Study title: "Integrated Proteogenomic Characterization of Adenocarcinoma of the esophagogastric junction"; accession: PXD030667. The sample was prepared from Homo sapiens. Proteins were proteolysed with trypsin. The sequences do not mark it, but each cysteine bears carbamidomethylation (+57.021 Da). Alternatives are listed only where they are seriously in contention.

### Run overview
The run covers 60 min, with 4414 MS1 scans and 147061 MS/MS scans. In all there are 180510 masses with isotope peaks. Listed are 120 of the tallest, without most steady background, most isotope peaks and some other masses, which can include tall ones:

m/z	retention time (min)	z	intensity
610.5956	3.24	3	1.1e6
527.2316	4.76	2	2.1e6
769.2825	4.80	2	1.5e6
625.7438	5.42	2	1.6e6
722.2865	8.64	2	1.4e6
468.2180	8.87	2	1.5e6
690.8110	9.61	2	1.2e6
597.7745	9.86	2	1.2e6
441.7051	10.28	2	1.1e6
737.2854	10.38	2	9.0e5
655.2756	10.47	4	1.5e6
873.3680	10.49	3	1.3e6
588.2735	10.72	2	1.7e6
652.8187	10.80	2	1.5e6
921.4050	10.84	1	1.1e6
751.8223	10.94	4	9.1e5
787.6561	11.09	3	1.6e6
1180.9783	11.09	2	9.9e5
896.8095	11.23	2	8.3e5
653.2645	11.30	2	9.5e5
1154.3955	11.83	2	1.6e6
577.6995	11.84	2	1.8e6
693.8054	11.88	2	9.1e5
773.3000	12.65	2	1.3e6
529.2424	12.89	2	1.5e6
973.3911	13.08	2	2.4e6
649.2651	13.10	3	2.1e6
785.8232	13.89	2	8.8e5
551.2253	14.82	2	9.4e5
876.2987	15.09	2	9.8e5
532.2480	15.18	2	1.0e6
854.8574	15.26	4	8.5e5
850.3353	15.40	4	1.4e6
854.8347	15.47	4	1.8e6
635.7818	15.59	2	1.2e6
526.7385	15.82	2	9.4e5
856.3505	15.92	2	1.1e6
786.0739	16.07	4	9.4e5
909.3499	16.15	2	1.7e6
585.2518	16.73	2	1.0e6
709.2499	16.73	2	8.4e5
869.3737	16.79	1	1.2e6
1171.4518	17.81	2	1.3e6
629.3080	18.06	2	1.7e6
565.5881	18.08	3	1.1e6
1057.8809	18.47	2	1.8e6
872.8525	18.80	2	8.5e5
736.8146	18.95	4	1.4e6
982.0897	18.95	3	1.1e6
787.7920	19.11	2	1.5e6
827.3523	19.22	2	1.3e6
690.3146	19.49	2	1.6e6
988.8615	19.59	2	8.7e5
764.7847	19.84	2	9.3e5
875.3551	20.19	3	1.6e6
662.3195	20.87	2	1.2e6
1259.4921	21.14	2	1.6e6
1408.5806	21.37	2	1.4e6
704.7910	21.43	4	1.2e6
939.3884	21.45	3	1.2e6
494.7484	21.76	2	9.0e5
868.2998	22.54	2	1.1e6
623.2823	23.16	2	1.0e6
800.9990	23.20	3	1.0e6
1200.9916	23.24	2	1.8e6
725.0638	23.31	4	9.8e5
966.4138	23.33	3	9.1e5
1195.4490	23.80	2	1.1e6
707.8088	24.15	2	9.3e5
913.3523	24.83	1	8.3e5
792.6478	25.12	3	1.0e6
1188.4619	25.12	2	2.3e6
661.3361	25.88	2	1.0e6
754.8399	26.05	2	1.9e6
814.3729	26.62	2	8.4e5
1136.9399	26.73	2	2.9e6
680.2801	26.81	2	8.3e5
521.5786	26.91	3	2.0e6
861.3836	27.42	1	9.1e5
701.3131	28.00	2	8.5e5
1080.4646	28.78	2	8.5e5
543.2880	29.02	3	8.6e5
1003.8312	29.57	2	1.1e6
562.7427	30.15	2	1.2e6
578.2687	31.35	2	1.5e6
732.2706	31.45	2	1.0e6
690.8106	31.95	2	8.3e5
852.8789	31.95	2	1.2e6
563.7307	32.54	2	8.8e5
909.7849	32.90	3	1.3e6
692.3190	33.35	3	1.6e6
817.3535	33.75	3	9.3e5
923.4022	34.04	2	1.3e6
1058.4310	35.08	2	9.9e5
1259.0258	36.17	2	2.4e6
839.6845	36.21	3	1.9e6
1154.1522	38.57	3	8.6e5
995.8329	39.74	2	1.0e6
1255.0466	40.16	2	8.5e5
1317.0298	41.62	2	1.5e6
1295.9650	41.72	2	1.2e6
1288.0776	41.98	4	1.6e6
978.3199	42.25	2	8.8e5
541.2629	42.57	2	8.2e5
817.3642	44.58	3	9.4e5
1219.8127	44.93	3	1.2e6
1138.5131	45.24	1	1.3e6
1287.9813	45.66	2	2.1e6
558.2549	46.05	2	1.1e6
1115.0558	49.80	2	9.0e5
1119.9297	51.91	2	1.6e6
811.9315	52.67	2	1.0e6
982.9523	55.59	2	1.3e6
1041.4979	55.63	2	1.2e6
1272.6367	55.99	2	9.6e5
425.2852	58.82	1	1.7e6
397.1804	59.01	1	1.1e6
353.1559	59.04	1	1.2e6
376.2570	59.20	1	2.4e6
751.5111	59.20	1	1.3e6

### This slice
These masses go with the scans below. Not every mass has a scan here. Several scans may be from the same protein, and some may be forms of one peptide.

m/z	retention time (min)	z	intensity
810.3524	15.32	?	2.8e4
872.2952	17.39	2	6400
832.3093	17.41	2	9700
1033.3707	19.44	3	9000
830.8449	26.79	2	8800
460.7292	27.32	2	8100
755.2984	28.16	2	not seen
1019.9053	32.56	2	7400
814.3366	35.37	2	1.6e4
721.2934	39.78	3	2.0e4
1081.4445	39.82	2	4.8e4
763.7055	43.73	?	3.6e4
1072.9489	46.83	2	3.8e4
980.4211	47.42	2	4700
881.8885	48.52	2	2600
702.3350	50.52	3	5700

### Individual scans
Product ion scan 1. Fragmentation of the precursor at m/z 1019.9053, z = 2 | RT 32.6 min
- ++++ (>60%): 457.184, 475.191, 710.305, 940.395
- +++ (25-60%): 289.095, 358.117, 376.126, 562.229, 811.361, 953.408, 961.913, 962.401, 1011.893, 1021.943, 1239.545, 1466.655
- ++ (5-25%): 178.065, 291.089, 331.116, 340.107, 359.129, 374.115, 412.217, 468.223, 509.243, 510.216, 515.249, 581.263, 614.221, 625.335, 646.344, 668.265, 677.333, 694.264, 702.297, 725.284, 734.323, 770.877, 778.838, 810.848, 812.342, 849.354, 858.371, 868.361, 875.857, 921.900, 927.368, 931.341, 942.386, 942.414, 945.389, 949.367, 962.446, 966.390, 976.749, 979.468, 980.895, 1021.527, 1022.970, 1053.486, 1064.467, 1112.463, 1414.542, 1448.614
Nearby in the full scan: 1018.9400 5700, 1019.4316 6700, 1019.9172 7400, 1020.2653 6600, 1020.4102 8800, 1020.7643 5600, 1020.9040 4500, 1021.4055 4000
Suggested sequence: CQSVSS(ph)AGELETENYER (confidence 0.80) / CQSVS(ph)SAGELETENYER (confidence 0.15)
Positional isomers that this scan does not fully resolve.
From: Trimethylguanosine synthase (TGS1, Q96RS0)
Assignments under the best match:
581.263	y4
710.305	y5
811.361	y6
940.395	y7
1053.486	y8
1239.545	y10
875.857	y15 2+
289.095	b2
376.126	b3
475.191	b4
562.229	b5
358.117	b3-H2O
457.184	b4-H2O

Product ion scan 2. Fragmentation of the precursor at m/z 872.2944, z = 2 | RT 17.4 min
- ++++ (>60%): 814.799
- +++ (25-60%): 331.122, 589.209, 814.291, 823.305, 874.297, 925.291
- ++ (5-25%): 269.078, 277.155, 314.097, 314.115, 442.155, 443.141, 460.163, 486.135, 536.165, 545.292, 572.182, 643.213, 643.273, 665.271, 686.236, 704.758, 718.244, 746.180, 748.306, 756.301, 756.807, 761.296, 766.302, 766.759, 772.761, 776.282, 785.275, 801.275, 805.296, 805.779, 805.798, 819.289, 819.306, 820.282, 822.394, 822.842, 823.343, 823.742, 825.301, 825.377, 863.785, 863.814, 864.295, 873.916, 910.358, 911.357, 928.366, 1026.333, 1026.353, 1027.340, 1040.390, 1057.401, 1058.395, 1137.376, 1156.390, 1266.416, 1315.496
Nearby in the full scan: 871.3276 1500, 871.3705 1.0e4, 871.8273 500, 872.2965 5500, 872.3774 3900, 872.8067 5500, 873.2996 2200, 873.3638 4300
Suggested sequence: SNEEEETS(ph)DS(ph)SLEK (confidence 0.40) / SNEEEETS(ph)DSS(ph)LEK (confidence 0.35) / SNEEEETSDS(ph)S(ph)LEK (confidence 0.05)
Positional isomers that this scan does not fully resolve.
From: Supervillin (SVIL, O95425)
Assignments under the best match:
643.273	y5
925.291	y7
1026.333	y8
331.122	b3
460.163	b4
589.209	b5
718.244	b6
819.306	b7
545.292	y5-H3PO4
928.366	y8-H3PO4
1057.401	y9-H3PO4
1137.376	y9-H2O
1266.416	y10-H2O
1315.496	y11-H3PO4
820.282	y13-NH3 2+
314.097	b3-NH3
442.155	b4-H2O
443.141	b4-NH3
572.182	b5-NH3
801.275	b7-H2O
823.305	p-H3PO4 2+
863.785	p-NH3 2+
864.295	p-NH3 2+ isotope
1058.395	y9-H3PO4 isotope

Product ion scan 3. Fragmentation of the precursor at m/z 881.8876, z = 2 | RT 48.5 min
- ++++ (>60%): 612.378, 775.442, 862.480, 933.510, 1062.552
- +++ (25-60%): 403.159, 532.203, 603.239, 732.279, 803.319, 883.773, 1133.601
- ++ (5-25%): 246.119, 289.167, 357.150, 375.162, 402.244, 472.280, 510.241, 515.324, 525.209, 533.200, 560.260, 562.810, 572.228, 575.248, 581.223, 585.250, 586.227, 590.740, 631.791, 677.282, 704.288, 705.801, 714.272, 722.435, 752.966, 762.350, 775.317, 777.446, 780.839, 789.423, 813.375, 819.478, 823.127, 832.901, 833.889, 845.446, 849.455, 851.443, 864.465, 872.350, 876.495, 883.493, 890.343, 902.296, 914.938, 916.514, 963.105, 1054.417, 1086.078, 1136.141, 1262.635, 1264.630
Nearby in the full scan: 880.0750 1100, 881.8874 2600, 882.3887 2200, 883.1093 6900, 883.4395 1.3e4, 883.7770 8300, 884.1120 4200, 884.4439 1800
Suggested sequence: GS(ph)FEEAEASYPILNR (confidence 0.99)
From: Supervillin (SVIL, O95425)
Assignments:
289.167	y2
402.244	y3
515.324	y4
612.378	y5
775.442	y6
862.480	y7
933.510	y8
1062.552	y9
1133.601	y10
1262.635	y11
845.446	y7-NH3
403.159	b4-H3PO4
532.203	b5-H3PO4
603.239	b6-H3PO4
732.279	b7-H3PO4
803.319	b8-H3PO4
890.343	b9-H3PO4
832.901	p-H3PO4 2+

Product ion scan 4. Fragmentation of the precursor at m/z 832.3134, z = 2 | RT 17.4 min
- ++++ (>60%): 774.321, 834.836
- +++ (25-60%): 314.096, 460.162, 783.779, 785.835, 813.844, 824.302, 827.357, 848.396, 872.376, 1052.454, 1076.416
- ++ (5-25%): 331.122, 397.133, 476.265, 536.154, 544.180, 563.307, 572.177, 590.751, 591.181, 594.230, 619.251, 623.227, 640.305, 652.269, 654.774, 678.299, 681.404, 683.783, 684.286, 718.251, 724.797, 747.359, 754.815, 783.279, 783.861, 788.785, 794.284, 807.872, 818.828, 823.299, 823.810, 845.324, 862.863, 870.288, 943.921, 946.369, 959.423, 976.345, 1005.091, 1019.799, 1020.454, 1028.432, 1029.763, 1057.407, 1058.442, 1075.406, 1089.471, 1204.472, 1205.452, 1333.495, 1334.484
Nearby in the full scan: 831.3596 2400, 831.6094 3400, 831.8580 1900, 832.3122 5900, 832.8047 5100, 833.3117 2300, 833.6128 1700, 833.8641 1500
Suggested sequence: SNEEEETS(ph)DSSLEK (confidence 0.70) / SNEEEETSDS(ph)SLEK (confidence 0.20) / SNEEEETSDSS(ph)LEK (confidence 0.05)
Positional isomers that this scan does not fully resolve.
From: Supervillin (SVIL, O95425)
Assignments under the best match:
476.265	y4
563.307	y5
845.324	y7
946.369	y8
1075.406	y9
1204.472	y10
1333.495	y11
788.785	y13 2+
331.122	b3
460.162	b4
718.251	b6
747.359	y7-H3PO4
848.396	y8-H3PO4
1057.407	y9-H2O
594.230	y10-NH3 2+
314.096	b3-NH3
572.177	b5-NH3
823.299	p-H2O 2+
823.810	p-NH3 2+

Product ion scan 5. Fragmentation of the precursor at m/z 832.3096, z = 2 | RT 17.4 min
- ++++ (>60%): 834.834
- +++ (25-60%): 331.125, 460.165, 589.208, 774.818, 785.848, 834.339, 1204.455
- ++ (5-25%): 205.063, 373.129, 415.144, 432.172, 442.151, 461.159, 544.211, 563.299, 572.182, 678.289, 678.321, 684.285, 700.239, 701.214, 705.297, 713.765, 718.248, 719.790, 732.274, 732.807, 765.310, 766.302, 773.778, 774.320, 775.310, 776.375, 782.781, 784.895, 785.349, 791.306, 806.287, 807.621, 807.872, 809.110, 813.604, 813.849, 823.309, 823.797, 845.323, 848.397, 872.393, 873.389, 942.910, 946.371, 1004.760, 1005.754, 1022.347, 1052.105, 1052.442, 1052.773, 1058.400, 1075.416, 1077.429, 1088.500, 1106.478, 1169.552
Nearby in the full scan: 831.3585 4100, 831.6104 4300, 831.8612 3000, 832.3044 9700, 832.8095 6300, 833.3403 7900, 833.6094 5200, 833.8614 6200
Suggested sequence: SNEEEETS(ph)DSSLEK (confidence 0.85) / SNEEEET(ph)SDSSLEK (confidence 0.05)
Positional isomers that this scan does not fully resolve.
From: Supervillin (SVIL, O95425)
Assignments under the best match:
563.299	y5
678.321	y6
845.323	y7
946.371	y8
1075.416	y9
1204.455	y10
331.125	b3
460.165	b4
589.208	b5
718.248	b6
848.397	y8-H3PO4
1106.478	y10-H3PO4
442.151	b4-H2O
572.182	b5-NH3
700.239	b6-H2O
432.172	a4
823.309	p-H2O 2+
823.797	p-NH3 2+

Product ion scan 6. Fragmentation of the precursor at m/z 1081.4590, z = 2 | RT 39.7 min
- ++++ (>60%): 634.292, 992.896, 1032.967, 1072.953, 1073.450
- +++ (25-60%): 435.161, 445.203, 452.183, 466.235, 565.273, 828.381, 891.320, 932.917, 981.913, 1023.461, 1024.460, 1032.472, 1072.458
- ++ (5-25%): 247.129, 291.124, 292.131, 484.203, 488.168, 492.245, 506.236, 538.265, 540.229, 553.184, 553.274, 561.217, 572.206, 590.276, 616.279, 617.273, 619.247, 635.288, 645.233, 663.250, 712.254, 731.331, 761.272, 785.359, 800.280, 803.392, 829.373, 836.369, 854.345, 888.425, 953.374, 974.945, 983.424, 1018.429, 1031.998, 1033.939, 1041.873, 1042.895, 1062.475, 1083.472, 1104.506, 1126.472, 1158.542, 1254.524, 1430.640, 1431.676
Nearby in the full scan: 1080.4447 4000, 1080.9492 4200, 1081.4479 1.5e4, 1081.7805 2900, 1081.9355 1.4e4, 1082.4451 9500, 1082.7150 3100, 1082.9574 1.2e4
Suggested sequence: QAHDLS(ph)PAAESSSTFSFSGR (confidence 0.90)
From: Supervillin (SVIL, O95425)
Assignments:
466.235	y4
553.274	y5
888.425	y8
1062.475	y10
1430.640	y14
981.913	y18 2+
452.183	b4
565.273	b5
932.917	y18-H3PO4 2+
435.161	b4-NH3
634.292	b6-H3PO4
731.331	b7-H3PO4
953.374	b9-H2O
1032.472	p-H3PO4 2+
1072.458	p-H2O 2+
1072.953	p-NH3 2+
1032.967	p-H3PO4 2+ isotope
1073.450	p-NH3 2+ isotope

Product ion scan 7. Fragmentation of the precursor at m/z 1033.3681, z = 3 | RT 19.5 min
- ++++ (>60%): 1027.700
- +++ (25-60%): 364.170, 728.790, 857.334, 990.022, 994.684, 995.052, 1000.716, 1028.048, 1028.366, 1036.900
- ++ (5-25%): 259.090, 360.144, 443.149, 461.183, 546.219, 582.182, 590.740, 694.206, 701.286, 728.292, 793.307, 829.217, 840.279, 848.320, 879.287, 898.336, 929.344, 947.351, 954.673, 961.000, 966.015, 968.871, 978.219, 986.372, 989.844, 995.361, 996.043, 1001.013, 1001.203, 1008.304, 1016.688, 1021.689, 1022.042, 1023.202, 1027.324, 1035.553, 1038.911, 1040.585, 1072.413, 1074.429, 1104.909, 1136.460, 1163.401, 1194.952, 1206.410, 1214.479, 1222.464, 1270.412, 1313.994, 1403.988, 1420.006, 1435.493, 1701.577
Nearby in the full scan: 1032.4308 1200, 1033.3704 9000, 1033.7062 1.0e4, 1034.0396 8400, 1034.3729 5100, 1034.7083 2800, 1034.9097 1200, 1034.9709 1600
Suggested sequence: DSGNNS(ph)GDQATEEEEGGYSCGTAESHDSK (confidence 0.65) / DS(ph)GNNSGDQATEEEEGGYSCGTAESHDSK (confidence 0.25)
Positional isomers that this scan does not fully resolve.
From: Trimethylguanosine synthase (TGS1, Q96RS0)
Assignments under the best match:
546.219	y10 2+
728.292	y14 2+
857.334	y16 2+
986.372	y18 2+
1036.900	y19 2+
1072.413	y20 2+
1136.460	y21 2+
1222.464	y23 2+
1420.006	y26 2+
966.015	y27 3+
1074.429	y10-NH3
848.320	y16-H2O 2+
1028.366	y19-NH3 2+
1313.994	y25-H3PO4 2+
1008.304	b10-H2O
1000.716	p-H3PO4 3+
1027.700	p-NH3 3+

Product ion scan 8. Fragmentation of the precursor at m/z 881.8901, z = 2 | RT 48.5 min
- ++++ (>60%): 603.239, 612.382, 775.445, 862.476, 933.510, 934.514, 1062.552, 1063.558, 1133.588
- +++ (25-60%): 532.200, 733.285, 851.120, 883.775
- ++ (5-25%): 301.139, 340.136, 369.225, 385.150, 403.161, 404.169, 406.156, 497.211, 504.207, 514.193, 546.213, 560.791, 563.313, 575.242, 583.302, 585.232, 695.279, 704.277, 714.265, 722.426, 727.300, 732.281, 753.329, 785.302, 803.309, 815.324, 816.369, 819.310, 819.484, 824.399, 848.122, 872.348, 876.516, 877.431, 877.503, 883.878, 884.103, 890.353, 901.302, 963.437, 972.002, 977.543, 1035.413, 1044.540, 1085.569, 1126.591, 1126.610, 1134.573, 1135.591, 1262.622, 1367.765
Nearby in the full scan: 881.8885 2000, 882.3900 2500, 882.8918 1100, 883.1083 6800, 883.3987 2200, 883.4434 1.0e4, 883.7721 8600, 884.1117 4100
The same precursor as scan 3 and at about the same time. Shared peaks include that scan's y5, y6, y7, y8, y9, y10 and y11.
Suggested sequence: GS(ph)FEEAEASYPILNR (confidence 0.99)
From: Supervillin (SVIL, O95425)
Assignments:
612.382	y5
775.445	y6
862.476	y7
933.510	y8
1062.552	y9
1133.588	y10
1262.622	y11
901.302	b8
1044.540	y9-H2O
403.161	b4-H3PO4
532.200	b5-H3PO4
603.239	b6-H3PO4
732.281	b7-H3PO4
803.309	b8-H3PO4
890.353	b9-H3PO4
934.514	y8 isotope
1063.558	y9 isotope

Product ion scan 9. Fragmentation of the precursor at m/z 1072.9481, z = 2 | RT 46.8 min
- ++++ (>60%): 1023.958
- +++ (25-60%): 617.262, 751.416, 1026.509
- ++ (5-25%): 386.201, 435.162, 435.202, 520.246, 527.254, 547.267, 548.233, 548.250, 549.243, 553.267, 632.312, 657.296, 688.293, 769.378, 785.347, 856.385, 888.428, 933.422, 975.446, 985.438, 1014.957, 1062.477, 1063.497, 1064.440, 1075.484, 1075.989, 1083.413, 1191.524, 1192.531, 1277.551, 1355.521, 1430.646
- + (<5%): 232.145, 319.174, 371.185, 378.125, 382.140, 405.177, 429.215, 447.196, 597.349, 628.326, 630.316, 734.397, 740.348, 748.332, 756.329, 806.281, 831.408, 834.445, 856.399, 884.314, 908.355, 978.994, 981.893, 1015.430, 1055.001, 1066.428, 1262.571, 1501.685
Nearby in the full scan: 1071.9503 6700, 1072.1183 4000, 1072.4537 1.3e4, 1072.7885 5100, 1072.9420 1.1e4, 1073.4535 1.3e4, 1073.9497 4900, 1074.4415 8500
Compared with scan 6, this peptide measures about 17.02 Da lighter. Shared peaks include that scan's y5, y8, y10 and y14. Shifted by that mass: scan 6's b4 to 435.162, b5 to 548.250.
Suggested sequence: (pyro)-QAHDLS(ph)PAAESSSTFSFSGR (confidence 0.99)
From: Supervillin (SVIL, O95425)
Assignments:
319.174	y3
553.267	y5
888.428	y8
975.446	y9
1062.477	y10
1191.524	y11
1262.571	y12
1430.646	y14
435.162	b4
548.250	b5
1083.413	b10
617.262	b6-H3PO4
785.347	b8-H3PO4
856.399	b9-H3PO4
985.438	b10-H3PO4
1023.958	p-H3PO4 2+
1064.440	p-NH3 2+
1192.531	y11 isotope

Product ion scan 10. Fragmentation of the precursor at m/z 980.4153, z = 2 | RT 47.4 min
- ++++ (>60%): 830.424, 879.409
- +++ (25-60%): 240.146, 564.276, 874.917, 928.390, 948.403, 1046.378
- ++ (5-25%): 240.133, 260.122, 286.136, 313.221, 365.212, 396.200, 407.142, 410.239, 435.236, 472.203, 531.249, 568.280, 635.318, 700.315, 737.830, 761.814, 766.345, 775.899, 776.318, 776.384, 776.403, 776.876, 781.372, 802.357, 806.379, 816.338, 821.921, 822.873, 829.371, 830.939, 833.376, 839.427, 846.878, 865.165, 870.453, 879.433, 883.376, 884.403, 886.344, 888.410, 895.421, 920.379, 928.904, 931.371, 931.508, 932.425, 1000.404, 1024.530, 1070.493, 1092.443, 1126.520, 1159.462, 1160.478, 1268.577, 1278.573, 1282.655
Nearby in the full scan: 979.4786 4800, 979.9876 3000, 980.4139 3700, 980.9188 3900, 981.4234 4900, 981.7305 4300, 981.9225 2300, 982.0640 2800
Suggested sequence: GIGLDESELDS(ph)EAELM(ox)R (confidence 0.90)
From: Trimethylguanosine synthase (TGS1, Q96RS0)
Assignments:
435.236	y3
564.276	y4
635.318	y5
1046.378	y8
1159.462	y9
833.376	y7-H3PO4
948.403	y8-H3PO4
531.249	y9-H3PO4 2+
886.344	y15-H2O 2+

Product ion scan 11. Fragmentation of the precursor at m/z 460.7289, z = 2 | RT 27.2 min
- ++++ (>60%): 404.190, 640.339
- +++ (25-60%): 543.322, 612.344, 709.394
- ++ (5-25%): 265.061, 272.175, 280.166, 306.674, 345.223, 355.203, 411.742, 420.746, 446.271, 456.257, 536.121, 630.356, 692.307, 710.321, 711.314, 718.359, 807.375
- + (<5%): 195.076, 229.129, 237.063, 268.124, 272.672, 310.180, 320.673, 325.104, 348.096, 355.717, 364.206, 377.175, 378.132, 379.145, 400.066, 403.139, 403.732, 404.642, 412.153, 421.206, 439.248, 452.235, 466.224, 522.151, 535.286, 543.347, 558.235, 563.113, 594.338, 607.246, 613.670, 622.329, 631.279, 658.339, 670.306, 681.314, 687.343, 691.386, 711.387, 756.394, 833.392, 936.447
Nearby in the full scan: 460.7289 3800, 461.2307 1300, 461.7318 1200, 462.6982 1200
Suggested sequence: LPS(ph)PTVAR (confidence 0.99)
From: Supervillin (SVIL, O95425)
Assignments:
345.223	y3
446.271	y4
543.322	y5
710.321	y6
807.375	y7
404.190	y7 2+
229.129	y2-NH3
612.344	y6-H3PO4
692.307	y6-H2O
306.674	y6-H3PO4 2+
709.394	y7-H3PO4
355.203	y7-H3PO4 2+
280.166	b3-H3PO4
558.235	b5-H2O
411.742	p-H3PO4 2+

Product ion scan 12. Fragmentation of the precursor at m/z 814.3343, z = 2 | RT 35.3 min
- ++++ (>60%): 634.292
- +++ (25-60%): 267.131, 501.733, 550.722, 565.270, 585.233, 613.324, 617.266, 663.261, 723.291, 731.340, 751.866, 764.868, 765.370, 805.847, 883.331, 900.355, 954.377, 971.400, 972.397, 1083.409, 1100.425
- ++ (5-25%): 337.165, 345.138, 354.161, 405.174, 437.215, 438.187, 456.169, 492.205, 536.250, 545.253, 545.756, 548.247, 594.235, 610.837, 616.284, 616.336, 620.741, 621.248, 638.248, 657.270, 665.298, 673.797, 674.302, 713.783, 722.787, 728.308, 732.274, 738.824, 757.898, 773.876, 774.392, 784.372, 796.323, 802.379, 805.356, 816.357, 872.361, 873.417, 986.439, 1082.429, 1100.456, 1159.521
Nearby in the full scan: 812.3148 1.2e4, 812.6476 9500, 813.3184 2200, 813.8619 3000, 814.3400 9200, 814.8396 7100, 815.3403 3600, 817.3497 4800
Suggested sequence: QAHDLS(ph)PAAESSSTF (confidence 0.99)
From: Supervillin (SVIL, O95425)
Assignments:
267.131	y2
354.161	y3
657.270	y6
728.308	y7
337.165	b3
565.270	b5
732.274	b6
900.355	b8
971.400	b9
1100.456	b10
550.722	b10 2+
594.235	b11 2+
548.247	b5-NH3
634.292	b6-H3PO4
731.340	b7-H3PO4
802.379	b8-H3PO4
883.331	b8-NH3
873.417	b9-H3PO4
954.377	b9-NH3
437.215	b9-H3PO4 2+
1082.429	b10-H2O
1083.409	b10-NH3
501.733	b10-H3PO4 2+
545.253	b11-H3PO4 2+
585.233	b11-H2O 2+
722.787	b14-H2O 2+
723.291	b14-NH3 2+
872.361	a8
545.756	b11-H3PO4 2+ isotope
972.397	b9 isotope

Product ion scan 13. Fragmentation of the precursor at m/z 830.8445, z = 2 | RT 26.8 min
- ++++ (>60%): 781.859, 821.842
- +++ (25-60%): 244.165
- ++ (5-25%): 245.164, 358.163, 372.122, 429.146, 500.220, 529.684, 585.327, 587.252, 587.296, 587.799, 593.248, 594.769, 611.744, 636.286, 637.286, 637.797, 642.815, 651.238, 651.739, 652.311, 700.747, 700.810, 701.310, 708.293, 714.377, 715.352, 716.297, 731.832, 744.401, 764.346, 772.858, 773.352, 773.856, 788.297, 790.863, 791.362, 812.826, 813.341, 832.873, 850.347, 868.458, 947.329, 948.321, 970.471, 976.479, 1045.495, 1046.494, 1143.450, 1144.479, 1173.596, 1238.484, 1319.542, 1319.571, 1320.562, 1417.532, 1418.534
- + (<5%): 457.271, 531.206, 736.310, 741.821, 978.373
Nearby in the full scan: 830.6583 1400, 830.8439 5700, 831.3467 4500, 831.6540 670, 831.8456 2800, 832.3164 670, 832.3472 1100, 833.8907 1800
Suggested sequence: EMEKS(ph)FDEQNVPK (confidence 0.99)
From: Supervillin (SVIL, O95425)
Assignments:
244.165	y2
457.271	y4
585.327	y5
714.377	y6
976.479	y8
1143.450	y9
636.286	y10 2+
700.810	y11 2+
947.329	b7
1417.532	b11
1045.495	y9-H3PO4
1173.596	y10-H3PO4
587.296	y10-H3PO4 2+
372.122	b3-H2O
500.220	b4-H2O
587.252	b5-H3PO4
978.373	b8-H3PO4
529.684	b8-H2O 2+
1319.571	b11-H3PO4
700.747	b11-NH3 2+
781.859	p-H3PO4 2+
821.842	p-H2O 2+
1320.562	b11-H3PO4 isotope
1418.534	b11 isotope

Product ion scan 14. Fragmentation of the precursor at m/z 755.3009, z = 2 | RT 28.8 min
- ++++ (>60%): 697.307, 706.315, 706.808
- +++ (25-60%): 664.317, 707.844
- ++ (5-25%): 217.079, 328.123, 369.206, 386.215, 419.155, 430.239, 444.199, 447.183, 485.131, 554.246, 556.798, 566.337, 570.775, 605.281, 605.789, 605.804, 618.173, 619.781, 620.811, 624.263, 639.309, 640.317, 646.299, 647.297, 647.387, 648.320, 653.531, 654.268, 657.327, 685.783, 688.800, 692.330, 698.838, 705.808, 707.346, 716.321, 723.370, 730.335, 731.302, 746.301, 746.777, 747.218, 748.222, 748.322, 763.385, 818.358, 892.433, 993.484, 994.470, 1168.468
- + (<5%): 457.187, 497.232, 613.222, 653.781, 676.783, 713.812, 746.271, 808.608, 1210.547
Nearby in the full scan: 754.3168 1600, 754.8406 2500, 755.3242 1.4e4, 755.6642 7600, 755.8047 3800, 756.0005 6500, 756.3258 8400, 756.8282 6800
Suggested sequence: DSS(ph)FTEVPRS(ph)PK (confidence 0.95)
From: Supervillin (SVIL, O95425)
Assignments:
664.317	y5
763.385	y6
892.433	y7
993.484	y8
570.775	y9 2+
654.268	y10 2+
618.173	b5
747.218	b6
566.337	y5-H3PO4
646.299	y5-H2O
647.297	y5-NH3
605.281	y10-H3PO4 2+
419.155	b4-H3PO4
748.322	b7-H3PO4
1168.468	b10-H3PO4
706.315	p-H3PO4 2+
746.301	p-H2O 2+
746.777	p-NH3 2+

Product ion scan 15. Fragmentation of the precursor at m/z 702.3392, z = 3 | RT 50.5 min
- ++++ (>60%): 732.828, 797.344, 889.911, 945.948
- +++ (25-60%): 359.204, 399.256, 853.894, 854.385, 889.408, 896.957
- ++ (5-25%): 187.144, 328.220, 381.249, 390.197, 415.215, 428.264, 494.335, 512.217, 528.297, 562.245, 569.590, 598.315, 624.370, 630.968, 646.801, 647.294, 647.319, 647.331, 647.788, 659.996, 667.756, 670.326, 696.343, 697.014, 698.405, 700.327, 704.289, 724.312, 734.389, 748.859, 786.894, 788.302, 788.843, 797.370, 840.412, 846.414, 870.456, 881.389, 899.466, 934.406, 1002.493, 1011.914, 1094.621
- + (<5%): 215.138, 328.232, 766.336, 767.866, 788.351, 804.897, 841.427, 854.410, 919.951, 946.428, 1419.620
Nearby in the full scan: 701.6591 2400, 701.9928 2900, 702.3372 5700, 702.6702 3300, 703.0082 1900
Suggested sequence: TLLALEGDGLVRS(ph)PEDPSR (confidence 0.99)
From: Supervillin (SVIL, O95425)
Assignments:
359.204	y3
700.327	y6
512.217	y8 2+
646.801	y11 2+
732.828	y13 2+
797.344	y14 2+
853.894	y15 2+
889.408	y16 2+
945.948	y17 2+
630.968	y17 3+
1002.493	y18 2+
215.138	b2
328.220	b3
399.256	b4
698.405	b7
870.456	b9
724.312	y13-NH3 2+
788.351	y14-H2O 2+
788.843	y14-NH3 2+
804.897	y15-H3PO4 2+
840.412	y16-H3PO4 2+
896.957	y17-H3PO4 2+
381.249	b4-H2O
494.335	b5-H2O
187.144	a2
696.343	p-H2O 3+

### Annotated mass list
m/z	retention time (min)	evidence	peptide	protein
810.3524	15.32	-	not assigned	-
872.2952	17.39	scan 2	SNEEEETS(ph)DS(ph)SLEK (site uncertain)	SVIL
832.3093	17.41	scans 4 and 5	SNEEEETS(ph)DSSLEK (site uncertain)	SVIL
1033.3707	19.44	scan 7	DSGNNS(ph)GDQATEEEEGGYSCGTAESHDSK (site uncertain)	TGS1
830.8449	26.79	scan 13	EMEKS(ph)FDEQNVPK	SVIL
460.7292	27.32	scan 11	LPS(ph)PTVAR	SVIL
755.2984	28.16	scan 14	DSS(ph)FTEVPRS(ph)PK	SVIL
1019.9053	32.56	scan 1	CQSVSS(ph)AGELETENYER (site uncertain)	TGS1
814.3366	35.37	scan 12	QAHDLS(ph)PAAESSSTF	SVIL
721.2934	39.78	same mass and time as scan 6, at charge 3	QAHDLS(ph)PAAESSSTFSFSGR	SVIL
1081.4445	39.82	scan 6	QAHDLS(ph)PAAESSSTFSFSGR	SVIL
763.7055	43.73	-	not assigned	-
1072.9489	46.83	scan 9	(pyro)-QAHDLS(ph)PAAESSSTFSFSGR	SVIL
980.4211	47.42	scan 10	GIGLDESELDS(ph)EAELM(ox)R	TGS1
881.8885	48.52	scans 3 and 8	GS(ph)FEEAEASYPILNR	SVIL
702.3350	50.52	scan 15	TLLALEGDGLVRS(ph)PEDPSR	SVIL

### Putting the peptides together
- Scans 1, 7 and 10: 3 peptides of Trimethylguanosine synthase (TGS1, Q96RS0). These scans cover residues 50-95 and 573-589 of its 853 residues.
- Scans 2, 3, 4, 5, 6, 8, 9, 11, 12, 13, 14 and 15: 8 peptides of Supervillin (SVIL, O95425). These scans cover residues 56-69, 216-247, 455-473, 703-715, 767-774 and 967-981 of its 2214 residues.